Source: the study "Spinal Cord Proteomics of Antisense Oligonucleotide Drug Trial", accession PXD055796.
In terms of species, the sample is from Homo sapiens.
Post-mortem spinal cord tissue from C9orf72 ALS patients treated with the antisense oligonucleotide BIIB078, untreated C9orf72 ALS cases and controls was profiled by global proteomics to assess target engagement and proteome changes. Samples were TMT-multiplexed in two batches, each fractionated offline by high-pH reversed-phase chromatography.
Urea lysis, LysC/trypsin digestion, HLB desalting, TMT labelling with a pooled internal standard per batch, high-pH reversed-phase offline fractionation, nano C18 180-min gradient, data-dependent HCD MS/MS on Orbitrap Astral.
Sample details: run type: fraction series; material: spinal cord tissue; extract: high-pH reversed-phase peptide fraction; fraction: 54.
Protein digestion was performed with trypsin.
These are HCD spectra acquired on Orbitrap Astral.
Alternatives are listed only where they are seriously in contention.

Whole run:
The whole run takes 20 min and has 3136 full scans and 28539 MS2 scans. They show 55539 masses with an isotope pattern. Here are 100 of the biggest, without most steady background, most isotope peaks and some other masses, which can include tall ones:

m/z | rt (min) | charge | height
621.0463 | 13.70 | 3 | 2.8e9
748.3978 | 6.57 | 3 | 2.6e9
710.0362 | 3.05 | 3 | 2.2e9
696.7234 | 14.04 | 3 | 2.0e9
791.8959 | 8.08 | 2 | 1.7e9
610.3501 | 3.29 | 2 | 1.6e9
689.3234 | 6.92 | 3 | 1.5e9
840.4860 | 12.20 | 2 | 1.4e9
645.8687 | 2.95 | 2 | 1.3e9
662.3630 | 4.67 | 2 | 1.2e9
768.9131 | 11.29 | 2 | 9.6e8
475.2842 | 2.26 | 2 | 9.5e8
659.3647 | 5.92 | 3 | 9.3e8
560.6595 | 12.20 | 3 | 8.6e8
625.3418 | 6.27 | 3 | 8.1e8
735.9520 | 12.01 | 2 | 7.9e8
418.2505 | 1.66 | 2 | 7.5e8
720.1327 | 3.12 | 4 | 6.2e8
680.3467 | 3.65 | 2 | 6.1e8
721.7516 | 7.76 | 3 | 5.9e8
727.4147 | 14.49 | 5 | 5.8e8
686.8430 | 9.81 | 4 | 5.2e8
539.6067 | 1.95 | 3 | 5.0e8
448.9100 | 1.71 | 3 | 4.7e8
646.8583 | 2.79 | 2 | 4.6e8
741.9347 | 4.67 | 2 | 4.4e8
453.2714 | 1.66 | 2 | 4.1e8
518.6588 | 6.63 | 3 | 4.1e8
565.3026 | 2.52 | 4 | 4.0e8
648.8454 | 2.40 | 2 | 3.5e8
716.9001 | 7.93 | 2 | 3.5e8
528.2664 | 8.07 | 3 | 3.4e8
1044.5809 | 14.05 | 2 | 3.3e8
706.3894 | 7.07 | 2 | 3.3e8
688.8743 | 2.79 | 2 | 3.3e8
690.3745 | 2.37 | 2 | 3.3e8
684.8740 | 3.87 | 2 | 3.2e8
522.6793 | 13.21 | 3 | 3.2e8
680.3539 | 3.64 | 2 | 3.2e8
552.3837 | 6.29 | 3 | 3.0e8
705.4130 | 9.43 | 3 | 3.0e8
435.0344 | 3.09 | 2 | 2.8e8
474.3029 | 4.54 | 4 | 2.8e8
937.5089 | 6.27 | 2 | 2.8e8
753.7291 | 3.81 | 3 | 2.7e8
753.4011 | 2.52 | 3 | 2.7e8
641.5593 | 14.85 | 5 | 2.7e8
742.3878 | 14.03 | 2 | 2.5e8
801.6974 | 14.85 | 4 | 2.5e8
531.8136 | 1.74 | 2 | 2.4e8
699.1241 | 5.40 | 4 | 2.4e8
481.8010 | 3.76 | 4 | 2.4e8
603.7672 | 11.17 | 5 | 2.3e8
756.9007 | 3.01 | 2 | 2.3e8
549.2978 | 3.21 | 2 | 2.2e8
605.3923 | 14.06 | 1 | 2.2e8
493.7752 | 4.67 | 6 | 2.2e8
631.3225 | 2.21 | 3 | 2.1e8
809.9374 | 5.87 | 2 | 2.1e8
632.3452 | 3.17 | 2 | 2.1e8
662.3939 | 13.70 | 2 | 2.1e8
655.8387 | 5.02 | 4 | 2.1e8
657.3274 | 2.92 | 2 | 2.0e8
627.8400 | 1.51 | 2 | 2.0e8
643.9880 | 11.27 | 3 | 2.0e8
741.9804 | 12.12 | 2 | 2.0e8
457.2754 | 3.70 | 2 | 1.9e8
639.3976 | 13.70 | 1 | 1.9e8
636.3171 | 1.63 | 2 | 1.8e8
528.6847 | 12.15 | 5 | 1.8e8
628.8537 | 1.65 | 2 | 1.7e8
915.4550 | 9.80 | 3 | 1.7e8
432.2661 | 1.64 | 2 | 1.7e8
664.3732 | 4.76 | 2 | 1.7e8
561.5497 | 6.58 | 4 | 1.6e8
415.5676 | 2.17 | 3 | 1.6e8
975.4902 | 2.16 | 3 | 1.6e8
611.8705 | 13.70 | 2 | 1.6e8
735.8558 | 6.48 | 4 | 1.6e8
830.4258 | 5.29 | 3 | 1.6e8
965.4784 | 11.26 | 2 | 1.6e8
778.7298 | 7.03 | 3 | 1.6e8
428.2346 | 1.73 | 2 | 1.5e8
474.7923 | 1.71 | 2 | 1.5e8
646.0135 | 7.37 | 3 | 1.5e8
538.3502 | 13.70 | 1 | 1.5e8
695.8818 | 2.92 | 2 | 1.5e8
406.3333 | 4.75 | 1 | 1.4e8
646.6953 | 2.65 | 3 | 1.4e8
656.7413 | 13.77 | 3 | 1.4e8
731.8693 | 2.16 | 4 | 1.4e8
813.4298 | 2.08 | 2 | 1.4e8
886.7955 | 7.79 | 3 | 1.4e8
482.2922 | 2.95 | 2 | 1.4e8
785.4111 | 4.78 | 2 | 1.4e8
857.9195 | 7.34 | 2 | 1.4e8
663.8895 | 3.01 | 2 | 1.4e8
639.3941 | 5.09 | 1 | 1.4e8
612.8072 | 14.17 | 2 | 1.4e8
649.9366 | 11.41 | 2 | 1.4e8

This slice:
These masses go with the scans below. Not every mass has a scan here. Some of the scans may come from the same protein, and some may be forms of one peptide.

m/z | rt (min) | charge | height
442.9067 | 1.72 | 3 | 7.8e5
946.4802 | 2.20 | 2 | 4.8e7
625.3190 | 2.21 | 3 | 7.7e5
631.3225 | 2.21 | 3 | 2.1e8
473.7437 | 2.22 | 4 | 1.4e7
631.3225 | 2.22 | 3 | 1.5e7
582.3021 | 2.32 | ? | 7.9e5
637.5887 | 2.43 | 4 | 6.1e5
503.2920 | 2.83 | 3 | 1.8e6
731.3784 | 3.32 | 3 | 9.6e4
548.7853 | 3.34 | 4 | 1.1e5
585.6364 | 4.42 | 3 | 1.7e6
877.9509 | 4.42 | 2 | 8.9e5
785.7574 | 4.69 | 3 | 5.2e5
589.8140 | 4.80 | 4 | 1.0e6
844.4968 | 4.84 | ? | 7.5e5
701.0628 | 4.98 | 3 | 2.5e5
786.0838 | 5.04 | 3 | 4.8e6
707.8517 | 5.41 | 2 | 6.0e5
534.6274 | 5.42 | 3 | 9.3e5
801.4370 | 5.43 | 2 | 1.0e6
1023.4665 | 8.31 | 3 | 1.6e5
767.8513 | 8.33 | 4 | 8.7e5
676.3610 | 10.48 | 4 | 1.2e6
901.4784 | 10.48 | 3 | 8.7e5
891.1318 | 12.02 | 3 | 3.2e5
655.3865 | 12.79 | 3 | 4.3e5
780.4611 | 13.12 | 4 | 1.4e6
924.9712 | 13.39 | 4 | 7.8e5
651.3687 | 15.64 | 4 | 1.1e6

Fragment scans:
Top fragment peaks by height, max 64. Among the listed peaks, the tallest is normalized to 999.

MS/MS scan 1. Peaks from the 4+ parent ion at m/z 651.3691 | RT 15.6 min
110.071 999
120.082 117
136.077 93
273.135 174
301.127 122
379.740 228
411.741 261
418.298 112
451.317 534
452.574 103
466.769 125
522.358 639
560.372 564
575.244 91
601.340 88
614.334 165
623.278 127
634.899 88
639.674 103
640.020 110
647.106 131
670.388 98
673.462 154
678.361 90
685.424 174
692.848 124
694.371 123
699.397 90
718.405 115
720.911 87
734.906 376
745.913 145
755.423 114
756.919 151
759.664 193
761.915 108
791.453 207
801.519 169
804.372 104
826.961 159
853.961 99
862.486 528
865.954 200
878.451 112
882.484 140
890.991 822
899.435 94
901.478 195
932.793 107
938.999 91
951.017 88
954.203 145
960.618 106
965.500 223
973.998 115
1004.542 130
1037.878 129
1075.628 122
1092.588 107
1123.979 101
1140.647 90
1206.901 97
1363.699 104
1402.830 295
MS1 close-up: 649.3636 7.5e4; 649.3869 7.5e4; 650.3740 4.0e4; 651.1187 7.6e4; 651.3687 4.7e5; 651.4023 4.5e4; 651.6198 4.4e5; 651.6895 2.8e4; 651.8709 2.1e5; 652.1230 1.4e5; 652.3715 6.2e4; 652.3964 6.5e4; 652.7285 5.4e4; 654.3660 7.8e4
First choice: [TMTpro]-IAALQAFADQLIAAGHYAK[TMTpro] plus a sodium ion in place of a proton (+21.982 Da), site not determined (confidence 0.90)
Ions assigned:
| m/z | ion |
|---|---|
| 110.07 | immonium H |
| 120.08 | immonium F |
| 136.08 | immonium Y |
| 273.14 | HY-CO internal |
| 301.13 | HY internal |
| 411.74 | y4 2+ |
| 418.30 | b1 |
| 451.32 | y1 |
| 522.36 | y2 |
| 560.37 | b3 |
| 647.11 | precursor-NH3 4+ |
| 673.46 | b4 |
| 685.42 | y3 |
| 756.92 | y11 2+ |
| 801.52 | b5 |
| 862.49 | y5-NH3 |
| 865.95 | y13 2+ |
| 901.48 | y14 2+ |
| 951.02 | b16-NH3 2+ |
| 965.50 | y15 2+ |
| 1004.54 | y7-NH3 |

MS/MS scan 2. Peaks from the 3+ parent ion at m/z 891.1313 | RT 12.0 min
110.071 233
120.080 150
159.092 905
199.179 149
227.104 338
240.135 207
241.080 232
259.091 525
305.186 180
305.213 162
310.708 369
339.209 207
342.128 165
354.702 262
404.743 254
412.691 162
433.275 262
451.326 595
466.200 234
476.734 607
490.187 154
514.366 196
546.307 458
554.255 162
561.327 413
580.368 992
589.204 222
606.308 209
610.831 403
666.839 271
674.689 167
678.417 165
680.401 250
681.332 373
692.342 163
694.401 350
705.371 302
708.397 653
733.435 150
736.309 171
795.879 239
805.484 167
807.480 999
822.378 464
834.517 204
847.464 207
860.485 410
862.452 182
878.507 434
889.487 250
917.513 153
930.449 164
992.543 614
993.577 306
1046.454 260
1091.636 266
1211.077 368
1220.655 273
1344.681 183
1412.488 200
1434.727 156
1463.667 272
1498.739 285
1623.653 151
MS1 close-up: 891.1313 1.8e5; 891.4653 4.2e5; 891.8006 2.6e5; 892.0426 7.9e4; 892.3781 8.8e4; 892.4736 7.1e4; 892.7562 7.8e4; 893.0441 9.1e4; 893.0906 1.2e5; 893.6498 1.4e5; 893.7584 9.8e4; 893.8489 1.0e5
First choice: [TMTpro]-QQFVANVEEEEAWINEK[TMTpro] (confidence 0.99)
Ions assigned:
| m/z | ion |
|---|---|
| 120.08 | immonium F |
| 159.09 | immonium W |
| 241.08 | EE-H2O internal |
| 259.09 | EE internal |
| 305.21 | intact tag |
| 433.28 | b1 |
| 451.33 | y1 |
| 561.33 | b2 |
| 580.37 | y2 |
| 680.40 | a3 |
| 694.40 | y3 |
| 708.40 | b3 |
| 807.48 | b4 |
| 860.49 | b5-H2O |
| 878.51 | b5 |
| 992.54 | b6 |
| 993.58 | y5 |
| 1091.64 | b7 |
| 1220.66 | b8 |
| 1434.73 | y9-NH3 |

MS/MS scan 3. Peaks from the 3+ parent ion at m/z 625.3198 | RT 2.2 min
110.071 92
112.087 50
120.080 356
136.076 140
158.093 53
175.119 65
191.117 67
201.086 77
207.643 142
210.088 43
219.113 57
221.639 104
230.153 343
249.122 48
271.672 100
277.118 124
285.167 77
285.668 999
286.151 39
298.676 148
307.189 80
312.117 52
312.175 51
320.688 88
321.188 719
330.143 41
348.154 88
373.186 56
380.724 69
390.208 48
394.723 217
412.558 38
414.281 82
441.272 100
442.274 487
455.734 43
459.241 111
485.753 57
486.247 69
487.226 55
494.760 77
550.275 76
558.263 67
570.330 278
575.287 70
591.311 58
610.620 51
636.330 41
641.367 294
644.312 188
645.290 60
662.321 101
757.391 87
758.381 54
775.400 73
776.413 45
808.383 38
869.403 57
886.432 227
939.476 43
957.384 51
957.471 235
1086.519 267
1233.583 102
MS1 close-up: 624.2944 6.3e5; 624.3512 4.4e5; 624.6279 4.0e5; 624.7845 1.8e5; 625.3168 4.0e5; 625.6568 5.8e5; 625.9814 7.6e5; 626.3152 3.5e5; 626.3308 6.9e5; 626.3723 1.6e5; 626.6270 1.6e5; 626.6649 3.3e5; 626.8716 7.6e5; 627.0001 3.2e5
First choice: unknown

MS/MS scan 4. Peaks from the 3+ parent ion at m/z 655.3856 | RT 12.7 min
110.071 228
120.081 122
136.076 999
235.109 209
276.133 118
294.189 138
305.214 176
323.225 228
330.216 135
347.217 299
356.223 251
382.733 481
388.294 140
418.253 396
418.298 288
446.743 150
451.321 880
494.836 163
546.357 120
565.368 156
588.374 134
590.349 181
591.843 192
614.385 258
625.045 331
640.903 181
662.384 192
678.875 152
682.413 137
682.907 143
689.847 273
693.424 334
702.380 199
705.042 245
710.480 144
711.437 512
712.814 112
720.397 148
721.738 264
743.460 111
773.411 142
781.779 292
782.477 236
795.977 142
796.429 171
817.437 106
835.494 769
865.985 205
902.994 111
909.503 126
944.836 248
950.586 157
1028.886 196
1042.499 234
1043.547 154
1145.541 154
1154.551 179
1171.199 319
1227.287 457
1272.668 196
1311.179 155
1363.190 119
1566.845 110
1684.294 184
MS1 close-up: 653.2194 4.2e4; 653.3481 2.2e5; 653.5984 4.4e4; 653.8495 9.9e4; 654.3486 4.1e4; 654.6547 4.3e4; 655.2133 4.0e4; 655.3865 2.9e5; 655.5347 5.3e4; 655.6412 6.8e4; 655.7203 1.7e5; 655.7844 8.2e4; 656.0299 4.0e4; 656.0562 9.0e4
First choice: [TMTpro]-IFQAALYAAPYK[TMTpro] (confidence 0.99)
Ions assigned:
| m/z | ion |
|---|---|
| 120.08 | immonium F |
| 136.08 | immonium Y |
| 305.21 | intact tag |
| 356.22 | y3 2+ |
| 418.30 | b1 |
| 451.32 | y1 |
| 565.37 | b2 |
| 614.39 | y2 |
| 693.42 | b3 |
| 711.44 | y3 |
| 782.48 | y4 |
| 835.49 | b5 |

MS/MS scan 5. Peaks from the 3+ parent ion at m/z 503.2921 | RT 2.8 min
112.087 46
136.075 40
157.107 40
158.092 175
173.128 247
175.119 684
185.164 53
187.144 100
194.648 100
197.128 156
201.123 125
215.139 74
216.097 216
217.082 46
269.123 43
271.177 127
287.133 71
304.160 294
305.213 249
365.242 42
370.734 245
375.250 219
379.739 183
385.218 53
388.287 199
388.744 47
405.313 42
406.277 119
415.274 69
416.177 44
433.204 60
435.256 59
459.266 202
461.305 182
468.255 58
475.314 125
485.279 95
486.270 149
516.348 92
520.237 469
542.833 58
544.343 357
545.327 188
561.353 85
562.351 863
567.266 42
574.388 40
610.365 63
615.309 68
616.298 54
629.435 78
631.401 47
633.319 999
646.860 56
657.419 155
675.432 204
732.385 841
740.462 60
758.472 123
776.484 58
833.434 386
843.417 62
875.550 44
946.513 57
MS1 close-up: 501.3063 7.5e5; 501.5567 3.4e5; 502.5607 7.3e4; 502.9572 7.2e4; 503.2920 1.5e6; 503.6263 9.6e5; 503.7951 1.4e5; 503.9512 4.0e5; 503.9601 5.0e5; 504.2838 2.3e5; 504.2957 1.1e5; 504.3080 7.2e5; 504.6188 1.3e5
First choice: EK[TMTpro]LTVLSEER (confidence 0.99)
Ions assigned:
| m/z | ion |
|---|---|
| 112.09 | immonium R-NH3 |
| 157.11 | y1-H2O |
| 158.09 | y1-NH3 |
| 173.13 | TV-CO internal |
| 175.12 | y1 |
| 187.14 | LT-CO internal |
| 197.13 | LT-H2O internal |
| 201.12 | TV internal |
| 215.14 | LT internal |
| 217.08 | SE internal |
| 287.13 | y2-NH3 |
| 304.16 | y2 |
| 305.21 | intact tag |
| 379.74 | b4-H2O 2+ |
| 388.74 | b4 2+ |
| 416.18 | y3-NH3 |
| 433.20 | y3 |
| 520.24 | y4 |
| 544.34 | b2-H2O |
| 545.33 | b2-NH3 |
| 562.35 | b2 |
| 615.31 | y5-H2O |
| 616.30 | y5-NH3 |
| 633.32 | y5 |
| 657.42 | b3-H2O |
| 675.43 | b3 |
| 732.39 | y6 |
| 758.47 | b4-H2O |
| 776.48 | b4 |
| 833.43 | y7 |
| 875.55 | b5 |
| 946.51 | y8 |

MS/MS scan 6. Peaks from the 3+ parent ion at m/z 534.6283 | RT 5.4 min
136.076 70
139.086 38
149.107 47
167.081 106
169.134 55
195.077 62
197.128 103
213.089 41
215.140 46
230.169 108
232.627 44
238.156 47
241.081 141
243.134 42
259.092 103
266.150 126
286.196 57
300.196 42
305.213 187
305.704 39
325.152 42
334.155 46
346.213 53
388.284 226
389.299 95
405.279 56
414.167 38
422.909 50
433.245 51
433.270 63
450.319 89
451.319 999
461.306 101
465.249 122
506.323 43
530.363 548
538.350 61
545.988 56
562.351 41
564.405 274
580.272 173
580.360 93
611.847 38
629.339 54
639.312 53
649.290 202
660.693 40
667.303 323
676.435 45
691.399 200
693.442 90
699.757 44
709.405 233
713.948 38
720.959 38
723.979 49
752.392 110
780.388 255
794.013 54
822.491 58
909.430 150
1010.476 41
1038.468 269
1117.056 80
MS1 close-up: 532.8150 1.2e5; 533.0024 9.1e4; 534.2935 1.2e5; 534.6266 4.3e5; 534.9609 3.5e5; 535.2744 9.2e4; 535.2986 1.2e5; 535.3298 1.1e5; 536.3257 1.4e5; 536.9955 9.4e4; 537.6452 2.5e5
First choice: [TMTpro]-C[Carbamidomethyl]N[Deamidated]SLEEIK[TMTpro] (confidence 0.99)
Ions assigned:
| m/z | ion |
|---|---|
| 215.14 | LE-CO internal |
| 241.08 | EE-H2O internal |
| 243.13 | LE internal |
| 259.09 | EE internal |
| 305.21 | intact tag |
| 451.32 | y1 |
| 465.25 | b1 |
| 564.41 | y2 |
| 580.27 | b2 |
| 639.31 | a3 |
| 649.29 | b3-H2O |
| 667.30 | b3 |
| 693.44 | y3 |
| 752.39 | a4 |
| 780.39 | b4 |
| 822.49 | y4 |
| 909.43 | b5 |
| 1010.48 | a6 |
| 1038.47 | b6 |

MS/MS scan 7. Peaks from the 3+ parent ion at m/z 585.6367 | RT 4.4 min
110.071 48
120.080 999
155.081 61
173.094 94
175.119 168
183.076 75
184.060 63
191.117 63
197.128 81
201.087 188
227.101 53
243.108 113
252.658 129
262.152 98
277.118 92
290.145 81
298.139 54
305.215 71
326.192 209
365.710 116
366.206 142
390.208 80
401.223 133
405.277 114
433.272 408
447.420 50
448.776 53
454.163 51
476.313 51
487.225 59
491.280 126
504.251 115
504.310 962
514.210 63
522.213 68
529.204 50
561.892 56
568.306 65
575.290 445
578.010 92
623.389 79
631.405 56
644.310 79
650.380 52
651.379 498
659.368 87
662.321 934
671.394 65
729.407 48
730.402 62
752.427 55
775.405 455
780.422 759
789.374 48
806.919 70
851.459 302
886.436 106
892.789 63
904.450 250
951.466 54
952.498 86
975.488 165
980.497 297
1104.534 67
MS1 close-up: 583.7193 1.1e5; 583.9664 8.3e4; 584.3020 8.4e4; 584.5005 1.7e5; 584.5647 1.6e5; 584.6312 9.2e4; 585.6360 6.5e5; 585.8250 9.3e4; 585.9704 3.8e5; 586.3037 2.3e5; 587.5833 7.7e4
First choice: [TMTpro]-QAFEAELSANQSR (confidence 0.99)
Ions assigned:
| m/z | ion |
|---|---|
| 120.08 | immonium F |
| 173.09 | EA-CO internal |
| 175.12 | y1 |
| 183.08 | EA-H2O internal |
| 201.09 | EA internal |
| 243.11 | NQ internal |
| 262.15 | y2 |
| 277.12 | FE internal |
| 305.22 | intact tag |
| 390.21 | y3 |
| 405.28 | a1 |
| 433.27 | b1 |
| 476.31 | a2 |
| 487.23 | y4-NH3 |
| 504.25 | y4 |
| 504.31 | b2 |
| 575.29 | y5 |
| 623.39 | a3 |
| 644.31 | y6-H2O |
| 651.38 | b3 |
| 662.32 | y6 |
| 752.43 | a4 |
| 775.41 | y7 |
| 780.42 | b4 |
| 851.46 | b5 |
| 886.44 | y8-H2O |
| 904.45 | y8 |
| 975.49 | y9 |
| 980.50 | b6 |
| 1104.53 | y10 |

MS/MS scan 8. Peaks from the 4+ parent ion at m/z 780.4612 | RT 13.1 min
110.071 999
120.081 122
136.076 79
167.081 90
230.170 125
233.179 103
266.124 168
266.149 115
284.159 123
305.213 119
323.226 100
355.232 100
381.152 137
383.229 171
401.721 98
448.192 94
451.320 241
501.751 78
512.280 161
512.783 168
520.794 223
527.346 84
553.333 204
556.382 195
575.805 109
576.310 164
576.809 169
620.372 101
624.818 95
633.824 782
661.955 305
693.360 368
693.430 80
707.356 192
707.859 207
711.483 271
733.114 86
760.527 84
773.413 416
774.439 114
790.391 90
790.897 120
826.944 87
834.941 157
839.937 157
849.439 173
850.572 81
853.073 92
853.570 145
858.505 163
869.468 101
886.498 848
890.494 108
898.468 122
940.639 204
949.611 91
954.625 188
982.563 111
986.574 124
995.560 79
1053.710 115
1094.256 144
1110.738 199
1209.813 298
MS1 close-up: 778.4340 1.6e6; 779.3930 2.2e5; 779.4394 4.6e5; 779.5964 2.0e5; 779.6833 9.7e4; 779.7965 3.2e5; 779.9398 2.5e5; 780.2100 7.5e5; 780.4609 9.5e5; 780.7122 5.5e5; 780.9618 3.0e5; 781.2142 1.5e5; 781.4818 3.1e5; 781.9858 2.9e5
First choice: [TMTpro]-TFYGLHQDFPSVVLVGLGK[TMTpro]K[TMTpro] via the M+1 peak (confidence 0.99)
Ions assigned:
| m/z | ion |
|---|---|
| 110.07 | immonium H |
| 120.08 | immonium F |
| 136.08 | immonium Y |
| 266.12 | HQ internal |
| 266.15 | PSV-H2O internal |
| 284.16 | PSV internal |
| 305.21 | intact tag |
| 381.15 | HQD internal |
| 383.23 | PSVV internal |
| 451.32 | y1 |
| 512.28 | b6 2+ |
| 512.78 | b6 2+ 13C |
| 553.33 | b2 |
| 576.31 | b7 2+ |
| 576.81 | b7 2+ 13C |
| 624.82 | b8-H2O 2+ |
| 633.82 | b8 2+ |
| 661.96 | y7 2+ |
| 707.36 | b9 2+ |
| 707.86 | b9 2+ 13C |
| 711.48 | y8 2+ |
| 773.41 | b4 |
| 790.39 | b11-H2O 2+ |
| 790.90 | b11-NH3 2+ |
| 839.94 | b12-H2O 2+ |
| 853.07 | y11 2+ |
| 853.57 | y11 2+ 13C |
| 858.51 | a5 |
| 886.50 | b5 |
| 898.47 | b13 2+ |
| 940.64 | y3 |
| 1053.71 | y4 |
| 1110.74 | y5 |
| 1209.81 | y6 |

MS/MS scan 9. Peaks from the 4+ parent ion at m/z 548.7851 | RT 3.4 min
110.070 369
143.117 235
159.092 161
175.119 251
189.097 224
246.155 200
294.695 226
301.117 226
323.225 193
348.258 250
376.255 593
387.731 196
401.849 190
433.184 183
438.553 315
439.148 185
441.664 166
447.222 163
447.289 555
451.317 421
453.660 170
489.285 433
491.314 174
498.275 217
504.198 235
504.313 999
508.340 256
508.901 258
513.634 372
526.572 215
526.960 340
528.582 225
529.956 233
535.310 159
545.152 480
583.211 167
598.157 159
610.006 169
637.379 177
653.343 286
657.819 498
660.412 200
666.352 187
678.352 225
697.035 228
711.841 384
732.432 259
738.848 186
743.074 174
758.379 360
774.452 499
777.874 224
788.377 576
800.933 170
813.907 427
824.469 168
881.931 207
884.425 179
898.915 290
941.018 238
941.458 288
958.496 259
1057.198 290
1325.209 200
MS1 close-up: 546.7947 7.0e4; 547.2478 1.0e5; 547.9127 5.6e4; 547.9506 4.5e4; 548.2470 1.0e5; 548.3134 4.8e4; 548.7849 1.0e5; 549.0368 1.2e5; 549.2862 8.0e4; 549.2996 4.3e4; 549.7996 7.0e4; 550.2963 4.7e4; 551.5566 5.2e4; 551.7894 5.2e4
First choice: [TMTpro]-AAGIDEQENWHEGK[TMTpro] (confidence 0.99)
Ions assigned:
| m/z | ion |
|---|---|
| 110.07 | immonium H |
| 159.09 | immonium W |
| 348.26 | a1 |
| 376.26 | b1 |
| 387.73 | y4 2+ |
| 447.29 | b2 |
| 451.32 | y1 |
| 491.31 | y2-NH3 |
| 504.31 | b3 |
| 508.34 | y2 |
| 637.38 | y3 |
| 657.82 | y8-NH3 2+ |
| 666.35 | y8 2+ |
| 732.43 | b5 |
| 774.45 | y4 |
| 788.38 | y10 2+ |

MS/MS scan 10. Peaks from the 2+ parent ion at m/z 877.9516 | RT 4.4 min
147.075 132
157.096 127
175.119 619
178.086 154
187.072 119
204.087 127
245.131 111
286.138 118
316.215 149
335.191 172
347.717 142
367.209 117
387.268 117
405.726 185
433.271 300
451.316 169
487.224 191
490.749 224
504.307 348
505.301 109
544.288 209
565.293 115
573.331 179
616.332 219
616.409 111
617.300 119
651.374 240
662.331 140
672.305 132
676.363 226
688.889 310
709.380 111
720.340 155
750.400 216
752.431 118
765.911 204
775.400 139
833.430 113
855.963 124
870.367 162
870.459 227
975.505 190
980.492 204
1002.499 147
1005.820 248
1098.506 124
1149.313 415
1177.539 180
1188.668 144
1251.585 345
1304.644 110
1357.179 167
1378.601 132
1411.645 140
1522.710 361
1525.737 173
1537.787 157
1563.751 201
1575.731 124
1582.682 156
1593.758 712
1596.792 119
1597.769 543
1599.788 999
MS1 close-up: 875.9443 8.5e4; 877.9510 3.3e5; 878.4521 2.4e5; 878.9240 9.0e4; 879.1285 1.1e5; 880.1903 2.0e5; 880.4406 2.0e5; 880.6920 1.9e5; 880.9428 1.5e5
Same neutral mass as scan 7, at another charge and at about the same time. The peaks in common include that scan's b1, b2, b3, b6, y1 and y7.
First choice: [TMTpro]-QAFEAELSANQSR (confidence 0.99)
Ions assigned:
| m/z | ion |
|---|---|
| 175.12 | y1 |
| 433.27 | b1 |
| 487.22 | y4-NH3 |
| 504.31 | b2 |
| 651.37 | b3 |
| 775.40 | y7 |
| 980.49 | b6 |
| 1251.59 | y11 |
| 1563.75 | b12-NH3 |

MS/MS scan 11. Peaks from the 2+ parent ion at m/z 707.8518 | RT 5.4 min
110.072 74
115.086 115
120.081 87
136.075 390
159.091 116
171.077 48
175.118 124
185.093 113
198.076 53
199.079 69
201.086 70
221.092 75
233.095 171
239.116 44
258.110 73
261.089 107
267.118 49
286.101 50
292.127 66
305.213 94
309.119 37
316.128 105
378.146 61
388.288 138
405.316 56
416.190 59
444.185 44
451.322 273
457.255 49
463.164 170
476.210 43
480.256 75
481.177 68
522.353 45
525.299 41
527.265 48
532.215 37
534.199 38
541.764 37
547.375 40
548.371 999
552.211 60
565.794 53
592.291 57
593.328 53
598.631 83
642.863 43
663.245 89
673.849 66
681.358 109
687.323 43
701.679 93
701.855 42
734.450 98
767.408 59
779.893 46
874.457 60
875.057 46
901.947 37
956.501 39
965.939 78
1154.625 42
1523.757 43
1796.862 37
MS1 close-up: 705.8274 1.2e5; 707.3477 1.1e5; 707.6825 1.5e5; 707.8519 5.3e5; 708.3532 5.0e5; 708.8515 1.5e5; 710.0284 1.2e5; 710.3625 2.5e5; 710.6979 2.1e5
First choice: EMYGAEWPK[TMTpro] (confidence 0.99)
Ions assigned:
| m/z | ion |
|---|---|
| 136.08 | immonium Y |
| 159.09 | immonium W |
| 201.09 | AE internal |
| 221.09 | YG internal |
| 233.10 | a2 |
| 258.11 | GAE internal |
| 261.09 | b2 |
| 292.13 | YGA internal |
| 305.21 | intact tag |
| 316.13 | EW internal |
| 444.19 | GAEW internal |
| 451.32 | y1 |
| 463.16 | b4-H2O |
| 481.18 | b4 |
| 534.20 | b5-H2O |
| 548.37 | y2 |
| 552.21 | b5 |
| 663.25 | b6-H2O |
| 734.45 | y3 |
| 1154.63 | y7 |

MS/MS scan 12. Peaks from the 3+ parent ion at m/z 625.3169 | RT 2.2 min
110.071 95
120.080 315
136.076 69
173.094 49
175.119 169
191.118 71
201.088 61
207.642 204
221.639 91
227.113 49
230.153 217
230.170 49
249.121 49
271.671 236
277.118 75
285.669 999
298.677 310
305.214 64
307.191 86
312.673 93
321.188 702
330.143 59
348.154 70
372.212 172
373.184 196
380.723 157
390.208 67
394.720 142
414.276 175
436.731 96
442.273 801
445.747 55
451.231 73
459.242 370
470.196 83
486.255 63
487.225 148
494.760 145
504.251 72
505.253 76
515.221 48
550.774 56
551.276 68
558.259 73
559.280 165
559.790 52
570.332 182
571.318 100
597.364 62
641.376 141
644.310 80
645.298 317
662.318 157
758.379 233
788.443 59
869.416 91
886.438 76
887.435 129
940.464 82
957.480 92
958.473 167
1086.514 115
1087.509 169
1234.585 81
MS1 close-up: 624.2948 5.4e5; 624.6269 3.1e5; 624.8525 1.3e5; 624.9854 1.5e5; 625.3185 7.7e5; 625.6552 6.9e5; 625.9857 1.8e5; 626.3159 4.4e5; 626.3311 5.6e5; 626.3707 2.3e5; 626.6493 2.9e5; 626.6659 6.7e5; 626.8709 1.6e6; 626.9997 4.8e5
Against scan 7, the neutral mass is about 119.04 Da heavier. Recurring here: that scan's y1, y3, y4 and y6.
First choice: [TMTpro]-HQAFEAE[Dehydrated]LSANQSR (confidence 0.50); [TMTpro]-HQAFEAELS[Dehydrated]ANQSR (confidence 0.30)
The site of the modification is ambiguous.
Ions assigned (first sequence):
| m/z | ion |
|---|---|
| 110.07 | immonium H |
| 120.08 | immonium F |
| 175.12 | y1 |
| 201.09 | EA internal |
| 221.64 | b1 2+ |
| 249.12 | FE-CO internal |
| 277.12 | FE internal |
| 285.67 | b2 2+ |
| 305.21 | intact tag |
| 312.67 | b3-NH3 2+ |
| 321.19 | b3 2+ |
| 330.14 | NQS internal |
| 348.15 | AFE internal |
| 373.18 | y3-NH3 |
| 390.21 | y3 |
| 394.72 | b4 2+ |
| 414.28 | a1 |
| 442.27 | b1 |
| 459.24 | b5 2+ |
| 486.26 | b6-NH3 2+ |
| 487.23 | y4-NH3 |
| 494.76 | b6 2+ |
| 504.25 | y4 |
| 558.26 | y5-NH3 |
| 570.33 | b2 |
| 641.38 | b3 |
| 644.31 | y6-H2O |
| 645.30 | y6-NH3 |
| 662.32 | y6 |
| 758.38 | y7-NH3 |
| 788.44 | b4 |
| 869.42 | y8-NH3 |
| 886.44 | y8 |
| 957.48 | y9 |
| 1086.51 | y10 |

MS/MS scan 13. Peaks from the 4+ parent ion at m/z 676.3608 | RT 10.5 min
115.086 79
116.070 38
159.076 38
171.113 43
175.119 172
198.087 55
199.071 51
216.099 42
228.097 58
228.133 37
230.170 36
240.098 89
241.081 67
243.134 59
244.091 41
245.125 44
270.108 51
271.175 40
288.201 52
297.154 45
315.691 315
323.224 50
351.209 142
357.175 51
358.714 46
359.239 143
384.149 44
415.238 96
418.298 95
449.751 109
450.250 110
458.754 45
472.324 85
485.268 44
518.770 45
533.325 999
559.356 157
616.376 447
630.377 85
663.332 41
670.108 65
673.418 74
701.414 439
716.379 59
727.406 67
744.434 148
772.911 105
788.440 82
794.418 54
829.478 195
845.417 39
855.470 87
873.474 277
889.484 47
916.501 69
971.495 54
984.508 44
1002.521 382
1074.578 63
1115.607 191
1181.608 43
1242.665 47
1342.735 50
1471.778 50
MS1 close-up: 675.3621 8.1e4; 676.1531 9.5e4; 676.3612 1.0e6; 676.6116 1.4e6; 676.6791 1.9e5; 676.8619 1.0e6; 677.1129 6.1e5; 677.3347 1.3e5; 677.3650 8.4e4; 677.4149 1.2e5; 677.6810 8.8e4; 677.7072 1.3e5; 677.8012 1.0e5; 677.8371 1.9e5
First choice: [TMTpro]-LDPAQSASREN[Deamidated]LLEEQGSIALR (confidence 0.90)
Ions assigned:
| m/z | ion |
|---|---|
| 159.08 | SA internal |
| 175.12 | y1 |
| 198.09 | QS-H2O internal |
| 216.10 | QS internal |
| 243.13 | LE internal |
| 271.18 | y2-NH3 |
| 288.20 | y2 |
| 297.15 | PAQ internal |
| 359.24 | y3 |
| 418.30 | b1 |
| 472.32 | y4 |
| 533.33 | b2 |
| 559.36 | y5 |
| 616.38 | y6 |
| 630.38 | b3 |
| 673.42 | a4 |
| 701.41 | b4 |
| 727.41 | y7-NH3 |
| 744.43 | y7 |
| 794.42 | b12 2+ |
| 829.48 | b5 |
| 855.47 | y8-H2O |
| 873.47 | y8 |
| 916.50 | b6 |
| 971.50 | b15-NH3 2+ |
| 984.51 | y9-H2O |
| 1002.52 | y9 |
| 1074.58 | b8 |
| 1115.61 | y10 |

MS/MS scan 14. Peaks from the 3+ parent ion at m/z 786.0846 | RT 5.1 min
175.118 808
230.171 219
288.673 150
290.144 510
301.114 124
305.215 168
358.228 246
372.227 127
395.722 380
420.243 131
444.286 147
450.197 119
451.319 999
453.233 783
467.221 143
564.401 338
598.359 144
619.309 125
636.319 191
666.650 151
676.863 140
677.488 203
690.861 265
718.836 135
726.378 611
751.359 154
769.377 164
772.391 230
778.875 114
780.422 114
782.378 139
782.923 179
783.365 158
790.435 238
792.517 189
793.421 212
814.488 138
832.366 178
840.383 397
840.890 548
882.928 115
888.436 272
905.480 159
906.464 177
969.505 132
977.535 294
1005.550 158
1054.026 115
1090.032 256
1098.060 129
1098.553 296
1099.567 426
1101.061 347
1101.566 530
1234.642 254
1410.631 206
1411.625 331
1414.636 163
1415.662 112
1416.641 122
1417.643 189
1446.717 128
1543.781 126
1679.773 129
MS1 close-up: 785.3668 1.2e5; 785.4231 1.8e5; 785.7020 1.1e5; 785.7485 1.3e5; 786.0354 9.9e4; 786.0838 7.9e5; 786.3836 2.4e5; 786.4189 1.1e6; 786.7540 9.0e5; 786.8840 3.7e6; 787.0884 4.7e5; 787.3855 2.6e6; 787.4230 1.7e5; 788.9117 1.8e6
First choice: [TMTpro]-DRVN[Deamidated]DVC[Carbamidomethyl]TNGQDLIK[TMTpro] (confidence 0.98)
Ions assigned:
| m/z | ion |
|---|---|
| 288.67 | b2 2+ |
| 301.11 | GQD internal |
| 305.22 | intact tag |
| 395.72 | b4 2+ |
| 420.24 | b1 |
| 451.32 | y1 |
| 453.23 | b5 2+ |
| 564.40 | y2 |
| 676.86 | y9 2+ |
| 677.49 | y3 |
| 718.84 | b10 2+ |
| 780.42 | precursor-NH3 3+ |
| 790.44 | b4 |
| 792.52 | y4 |
| 840.38 | b12 2+ |
| 840.89 | b12 2+ 13C |
| 888.44 | b5-NH3 |
| 905.48 | b5 |
| 1679.77 | b12 |

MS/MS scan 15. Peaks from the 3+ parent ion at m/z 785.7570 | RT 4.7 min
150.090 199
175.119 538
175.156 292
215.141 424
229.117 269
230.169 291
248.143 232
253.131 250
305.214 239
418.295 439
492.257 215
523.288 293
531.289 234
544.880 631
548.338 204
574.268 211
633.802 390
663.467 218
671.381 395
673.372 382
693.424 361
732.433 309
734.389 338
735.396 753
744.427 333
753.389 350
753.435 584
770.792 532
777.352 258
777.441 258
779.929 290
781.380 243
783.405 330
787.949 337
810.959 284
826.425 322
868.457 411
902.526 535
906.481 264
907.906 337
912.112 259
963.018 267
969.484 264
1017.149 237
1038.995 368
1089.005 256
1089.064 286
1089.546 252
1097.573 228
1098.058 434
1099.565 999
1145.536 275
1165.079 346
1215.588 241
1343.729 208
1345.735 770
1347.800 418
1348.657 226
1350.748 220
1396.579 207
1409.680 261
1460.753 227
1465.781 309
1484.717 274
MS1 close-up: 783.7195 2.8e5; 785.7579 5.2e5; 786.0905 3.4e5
First choice: [TMTpro]-LSDDN[Deamidated]TIGK[TMTpro]EEIQQR (confidence 0.98)
Ions assigned:
| m/z | ion |
|---|---|
| 175.12 | y1 |
| 305.21 | intact tag |
| 418.30 | b1 |
| 673.37 | y5 |
| 735.40 | b4 |
| 744.43 | y10-H2O 2+ |
| 753.44 | y10 2+ |
| 777.44 | b9 2+ |
| 810.96 | y11 2+ |
| 868.46 | y12 2+ |
| 906.48 | b11 2+ |
| 963.02 | b12 2+ |
| 969.48 | y14 2+ |

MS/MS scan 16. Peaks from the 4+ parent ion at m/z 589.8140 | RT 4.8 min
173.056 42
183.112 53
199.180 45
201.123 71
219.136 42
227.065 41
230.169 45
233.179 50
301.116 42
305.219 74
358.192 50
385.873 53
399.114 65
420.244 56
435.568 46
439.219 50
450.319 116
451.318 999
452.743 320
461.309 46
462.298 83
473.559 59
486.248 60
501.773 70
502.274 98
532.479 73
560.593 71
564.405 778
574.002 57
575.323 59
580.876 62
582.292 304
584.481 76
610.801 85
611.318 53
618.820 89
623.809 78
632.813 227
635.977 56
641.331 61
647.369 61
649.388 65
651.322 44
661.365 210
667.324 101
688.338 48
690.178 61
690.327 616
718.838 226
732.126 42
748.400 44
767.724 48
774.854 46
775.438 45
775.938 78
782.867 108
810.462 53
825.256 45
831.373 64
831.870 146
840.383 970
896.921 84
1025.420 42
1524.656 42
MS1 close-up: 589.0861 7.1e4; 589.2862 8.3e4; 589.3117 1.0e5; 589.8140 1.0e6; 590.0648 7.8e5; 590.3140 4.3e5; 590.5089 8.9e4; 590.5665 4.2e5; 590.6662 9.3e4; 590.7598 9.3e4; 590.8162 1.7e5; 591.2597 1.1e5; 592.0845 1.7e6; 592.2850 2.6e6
Same neutral mass as scan 14, at another charge and at about the same time. A modification may sit on another residue here, which would move the fragments between the two sites. Shared peaks include that scan's b1, b10 2+, b12 2+, y1 and y2.
First choice: [TMTpro]-DRVNDVC[Carbamidomethyl]TN[Deamidated]GQDLIK[TMTpro] (confidence 0.99)
Ions assigned:
| m/z | ion |
|---|---|
| 173.06 | N[Deamidated]G internal |
| 301.12 | N[Deamidated]GQ internal |
| 420.24 | b1 |
| 451.32 | y1 |
| 452.74 | b5 2+ |
| 502.27 | b6 2+ |
| 564.41 | y2 |
| 582.29 | b7 2+ |
| 623.81 | b8-H2O 2+ |
| 632.81 | b8 2+ |
| 690.33 | b9 2+ |
| 718.84 | b10 2+ |
| 782.87 | b11 2+ |
| 831.37 | b12-H2O 2+ |
| 831.87 | b12-NH3 2+ |
| 840.38 | b12 2+ |
| 896.92 | b13 2+ |

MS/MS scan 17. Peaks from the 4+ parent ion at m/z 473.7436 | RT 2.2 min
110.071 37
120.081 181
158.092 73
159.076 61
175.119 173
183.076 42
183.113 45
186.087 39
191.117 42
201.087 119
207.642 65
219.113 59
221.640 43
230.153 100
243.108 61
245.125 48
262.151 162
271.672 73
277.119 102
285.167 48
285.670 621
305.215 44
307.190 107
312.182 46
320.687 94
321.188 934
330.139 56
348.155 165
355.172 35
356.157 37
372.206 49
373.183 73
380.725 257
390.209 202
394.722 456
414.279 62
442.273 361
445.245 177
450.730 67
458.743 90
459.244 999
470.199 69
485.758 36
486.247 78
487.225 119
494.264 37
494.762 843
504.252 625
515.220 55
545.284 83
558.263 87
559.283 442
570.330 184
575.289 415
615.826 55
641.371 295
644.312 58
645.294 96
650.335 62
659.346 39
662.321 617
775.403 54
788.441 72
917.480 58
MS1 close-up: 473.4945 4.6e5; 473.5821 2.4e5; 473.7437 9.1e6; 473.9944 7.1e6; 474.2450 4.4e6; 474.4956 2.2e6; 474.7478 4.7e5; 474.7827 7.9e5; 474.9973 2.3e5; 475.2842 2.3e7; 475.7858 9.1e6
Against scan 10, this peptide measures about 137.06 Da heavier. Recurring here: scan 10's y1 and y7. Moved by the same mass: scan 10's b1 to 570.33 (b2 here), b2 to 641.37 (b3 here), b3 to 788.44 (b4 here).
First choice: [TMTpro]-HQAFEAELSANQSR (confidence 0.99)
Ions assigned:
| m/z | ion |
|---|---|
| 110.07 | immonium H |
| 120.08 | immonium F |
| 158.09 | y1-NH3 |
| 159.08 | SA internal |
| 175.12 | y1 |
| 183.08 | EA-H2O internal |
| 186.09 | AN internal |
| 191.12 | AF-CO internal |
| 201.09 | EA internal |
| 219.11 | AF internal |
| 221.64 | b1 2+ |
| 243.11 | NQ internal |
| 245.13 | y2-NH3 |
| 262.15 | y2 |
| 277.12 | FE internal |
| 285.67 | b2 2+ |
| 305.22 | intact tag |
| 312.18 | b3-H2O 2+ |
| 321.19 | b3 2+ |
| 330.14 | NQS internal |
| 348.16 | AFE internal |
| 373.18 | y3-NH3 |
| 390.21 | y3 |
| 394.72 | b4 2+ |
| 414.28 | a1 |
| 442.27 | b1 |
| 450.73 | b5-NH3 2+ |
| 459.24 | b5 2+ |
| 485.76 | b6-H2O 2+ |
| 487.23 | y4-NH3 |
| 494.76 | b6 2+ |
| 504.25 | y4 |
| 558.26 | y5-NH3 |
| 559.28 | b7 2+ |
| 570.33 | b2 |
| 575.29 | y5 |
| 615.83 | b8 2+ |
| 641.37 | b3 |
| 644.31 | y6-H2O |
| 645.29 | y6-NH3 |
| 650.34 | b9-H2O 2+ |
| 659.35 | b9 2+ |
| 662.32 | y6 |
| 775.40 | y7 |
| 788.44 | b4 |
| 917.48 | b5 |

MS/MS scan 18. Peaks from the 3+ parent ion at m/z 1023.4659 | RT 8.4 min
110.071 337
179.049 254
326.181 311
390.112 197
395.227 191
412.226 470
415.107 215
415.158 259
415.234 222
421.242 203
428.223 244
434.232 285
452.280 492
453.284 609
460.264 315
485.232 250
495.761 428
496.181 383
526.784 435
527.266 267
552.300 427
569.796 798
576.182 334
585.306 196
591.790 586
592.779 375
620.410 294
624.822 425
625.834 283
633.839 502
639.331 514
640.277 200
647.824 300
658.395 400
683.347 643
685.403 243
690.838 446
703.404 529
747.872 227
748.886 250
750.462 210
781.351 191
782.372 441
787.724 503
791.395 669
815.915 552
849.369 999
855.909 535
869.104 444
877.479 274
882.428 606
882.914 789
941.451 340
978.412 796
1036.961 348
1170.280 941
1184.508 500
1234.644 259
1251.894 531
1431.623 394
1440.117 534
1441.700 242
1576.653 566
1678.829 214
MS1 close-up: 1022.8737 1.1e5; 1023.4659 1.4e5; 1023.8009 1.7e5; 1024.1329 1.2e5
First choice: [TMTpro]-FPHHDNELAQSEAYFENDC[Carbamidomethyl]WVR (confidence 0.90)
Ions assigned:
| m/z | ion |
|---|---|
| 110.07 | immonium H |
| 412.23 | b4 2+ |
| 452.28 | b1 |
| 460.26 | y3 |
| 576.18 | NDC[Carbamidomethyl]W internal |
| 647.82 | b8 2+ |
| 658.40 | a3 |
| 683.35 | b9 2+ |
| 782.37 | b11-NH3 2+ |
| 849.37 | y6 |
| 882.43 | b13-NH3 2+ |
| 978.41 | y7 |

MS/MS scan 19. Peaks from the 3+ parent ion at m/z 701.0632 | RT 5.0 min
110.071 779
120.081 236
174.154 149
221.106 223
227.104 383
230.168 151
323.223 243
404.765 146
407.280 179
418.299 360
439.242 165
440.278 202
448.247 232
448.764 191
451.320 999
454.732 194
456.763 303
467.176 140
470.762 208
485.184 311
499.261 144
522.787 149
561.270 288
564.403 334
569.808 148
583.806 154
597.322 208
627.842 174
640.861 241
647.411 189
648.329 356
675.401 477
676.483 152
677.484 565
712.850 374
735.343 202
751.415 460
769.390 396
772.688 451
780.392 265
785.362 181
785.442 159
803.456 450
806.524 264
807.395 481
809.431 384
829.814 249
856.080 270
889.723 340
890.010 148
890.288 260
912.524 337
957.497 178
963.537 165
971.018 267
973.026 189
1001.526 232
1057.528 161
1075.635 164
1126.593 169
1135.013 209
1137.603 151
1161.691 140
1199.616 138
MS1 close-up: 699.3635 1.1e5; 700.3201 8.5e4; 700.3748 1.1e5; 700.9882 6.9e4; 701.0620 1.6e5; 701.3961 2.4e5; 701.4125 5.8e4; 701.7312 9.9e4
First choice: [TMTpro]-IQEQHPEEELIK[TMTpro] (confidence 0.99)
Ions assigned:
| m/z | ion |
|---|---|
| 110.07 | immonium H |
| 418.30 | b1 |
| 451.32 | y1 |
| 470.76 | b5 2+ |
| 485.18 | PEEE internal |
| 564.40 | y2 |
| 583.81 | b7 2+ |
| 640.86 | y8-H2O 2+ |
| 647.41 | a3 |
| 648.33 | b8 2+ |
| 675.40 | b3 |
| 677.48 | y3 |
| 712.85 | b9 2+ |
| 769.39 | b10 2+ |
| 785.44 | b4-H2O |
| 803.46 | b4 |
| 806.52 | y4 |

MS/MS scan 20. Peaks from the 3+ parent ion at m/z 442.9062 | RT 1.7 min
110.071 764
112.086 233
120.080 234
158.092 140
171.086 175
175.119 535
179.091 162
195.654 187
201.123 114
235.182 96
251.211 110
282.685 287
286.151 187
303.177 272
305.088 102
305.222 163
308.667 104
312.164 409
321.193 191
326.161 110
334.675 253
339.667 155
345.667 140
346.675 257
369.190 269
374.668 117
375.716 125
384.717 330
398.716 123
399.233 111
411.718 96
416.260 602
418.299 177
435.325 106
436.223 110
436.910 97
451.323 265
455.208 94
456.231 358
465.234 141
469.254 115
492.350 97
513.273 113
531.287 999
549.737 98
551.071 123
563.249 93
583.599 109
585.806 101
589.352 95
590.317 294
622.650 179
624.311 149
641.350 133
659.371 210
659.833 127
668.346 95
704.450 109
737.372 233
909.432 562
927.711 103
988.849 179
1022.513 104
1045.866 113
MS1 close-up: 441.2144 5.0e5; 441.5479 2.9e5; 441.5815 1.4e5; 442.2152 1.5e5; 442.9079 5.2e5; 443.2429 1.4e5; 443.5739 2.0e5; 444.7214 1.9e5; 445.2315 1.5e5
First choice: [TMTpro]-LGDS[Dehydrated]HDLQR (confidence 0.85)
Ions assigned:
| m/z | ion |
|---|---|
| 110.07 | immonium H |
| 112.09 | immonium R-NH3 |
| 158.09 | y1-NH3 |
| 175.12 | y1 |
| 286.15 | y2-NH3 |
| 303.18 | y2 |
| 326.16 | y5-NH3 2+ |
| 334.68 | y5 2+ |
| 369.19 | y6 2+ |
| 398.72 | b5 2+ |
| 399.23 | y3-NH3 |
| 416.26 | y3 |
| 418.30 | b1 |
| 436.91 | precursor-H2O 3+ |
| 455.21 | y8 2+ |
| 456.23 | b6 2+ |
| 513.27 | y4-H2O |
| 531.29 | y4 |
| 641.35 | b4-H2O |
| 659.37 | b4 |
| 668.35 | y5 |
| 737.37 | y6 |

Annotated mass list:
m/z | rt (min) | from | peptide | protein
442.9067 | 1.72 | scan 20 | [TMTpro]-LGDS[Dehydrated]HDLQR | SPTAN1
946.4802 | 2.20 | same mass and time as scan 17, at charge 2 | [TMTpro]-HQAFEAELSANQSR | SPTAN1
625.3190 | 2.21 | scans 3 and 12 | [TMTpro]-HQAFEAE[Dehydrated]LSANQSR (site uncertain) | SPTAN1
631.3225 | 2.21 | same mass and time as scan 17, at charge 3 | [TMTpro]-HQAFEAELSANQSR | SPTAN1
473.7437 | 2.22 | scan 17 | [TMTpro]-HQAFEAELSANQSR | SPTAN1
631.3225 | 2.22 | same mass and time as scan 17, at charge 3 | [TMTpro]-HQAFEAELSANQSR | SPTAN1
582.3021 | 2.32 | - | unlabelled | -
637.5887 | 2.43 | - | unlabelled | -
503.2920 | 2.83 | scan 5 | EK[TMTpro]LTVLSEER | SPTAN1
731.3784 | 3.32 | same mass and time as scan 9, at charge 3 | [TMTpro]-AAGIDEQENWHEGK[TMTpro] | LAP3
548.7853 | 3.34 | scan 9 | [TMTpro]-AAGIDEQENWHEGK[TMTpro] | LAP3
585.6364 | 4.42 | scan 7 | [TMTpro]-QAFEAELSANQSR | SPTAN1
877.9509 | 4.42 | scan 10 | [TMTpro]-QAFEAELSANQSR | SPTAN1
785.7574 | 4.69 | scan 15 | [TMTpro]-LSDDN[Deamidated]TIGK[TMTpro]EEIQQR | SPTAN1
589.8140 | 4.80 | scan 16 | [TMTpro]-DRVNDVC[Carbamidomethyl]TN[Deamidated]GQDLIK[TMTpro] | SPTAN1
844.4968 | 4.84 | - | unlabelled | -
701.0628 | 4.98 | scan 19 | [TMTpro]-IQEQHPEEELIK[TMTpro] | SPTAN1
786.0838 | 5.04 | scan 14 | [TMTpro]-DRVN[Deamidated]DVC[Carbamidomethyl]TNGQDLIK[TMTpro] | SPTAN1
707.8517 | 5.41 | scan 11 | EMYGAEWPK[TMTpro] | GLTP
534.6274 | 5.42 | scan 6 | [TMTpro]-C[Carbamidomethyl]N[Deamidated]SLEEIK[TMTpro] | SPTAN1
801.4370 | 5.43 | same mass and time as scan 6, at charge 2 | [TMTpro]-C[Carbamidomethyl]N[Deamidated]SLEEIK[TMTpro] | SPTAN1
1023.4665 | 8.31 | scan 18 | [TMTpro]-FPHHDNELAQSEAYFENDC[Carbamidomethyl]WVR | CARS1
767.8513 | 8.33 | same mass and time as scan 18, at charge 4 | [TMTpro]-FPHHDNELAQSEAYFENDC[Carbamidomethyl]WVR | CARS1
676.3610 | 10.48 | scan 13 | [TMTpro]-LDPAQSASREN[Deamidated]LLEEQGSIALR | SPTAN1
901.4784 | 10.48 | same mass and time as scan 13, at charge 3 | [TMTpro]-LDPAQSASREN[Deamidated]LLEEQGSIALR | SPTAN1
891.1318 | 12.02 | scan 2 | [TMTpro]-QQFVANVEEEEAWINEK[TMTpro] | SPTAN1
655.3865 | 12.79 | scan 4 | [TMTpro]-IFQAALYAAPYK[TMTpro] | GLTP
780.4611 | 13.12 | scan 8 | [TMTpro]-TFYGLHQDFPSVVLVGLGK[TMTpro]K[TMTpro] via the M+1 peak | LAP3
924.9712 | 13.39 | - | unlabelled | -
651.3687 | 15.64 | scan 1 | [TMTpro]-IAALQAFADQLIAAGHYAK[TMTpro] and a sodium ion in place of a proton (+21.982 Da), position not fixed by the fragments | SPTAN1

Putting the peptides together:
- Scans 1, 2, 5, 6, 7, 10, 12, 13, 14, 15, 16, 17, 19 and 20: 11 peptides of Spectrin alpha chain, non-erythrocytic 1 (SPTAN1, Q13813). These scans cover residues 216-227, 440-449, 614-627, 1024-1045, 1335-1343, 1501-1519, 1830-1844, 1873-1889, 1924-1938 and 2120-2127 of its 2472 residues.
- Scans 4 and 11: 2 peptides of Glycolipid transfer protein (GLTP, Q9NZD2). These scans cover residues 79-87 and 147-158 of its 209 residues.
- Scans 8 and 9: 2 peptides of Cytosol aminopeptidase (LAP3, P28838). These scans cover residues 85-118 of its 519 residues.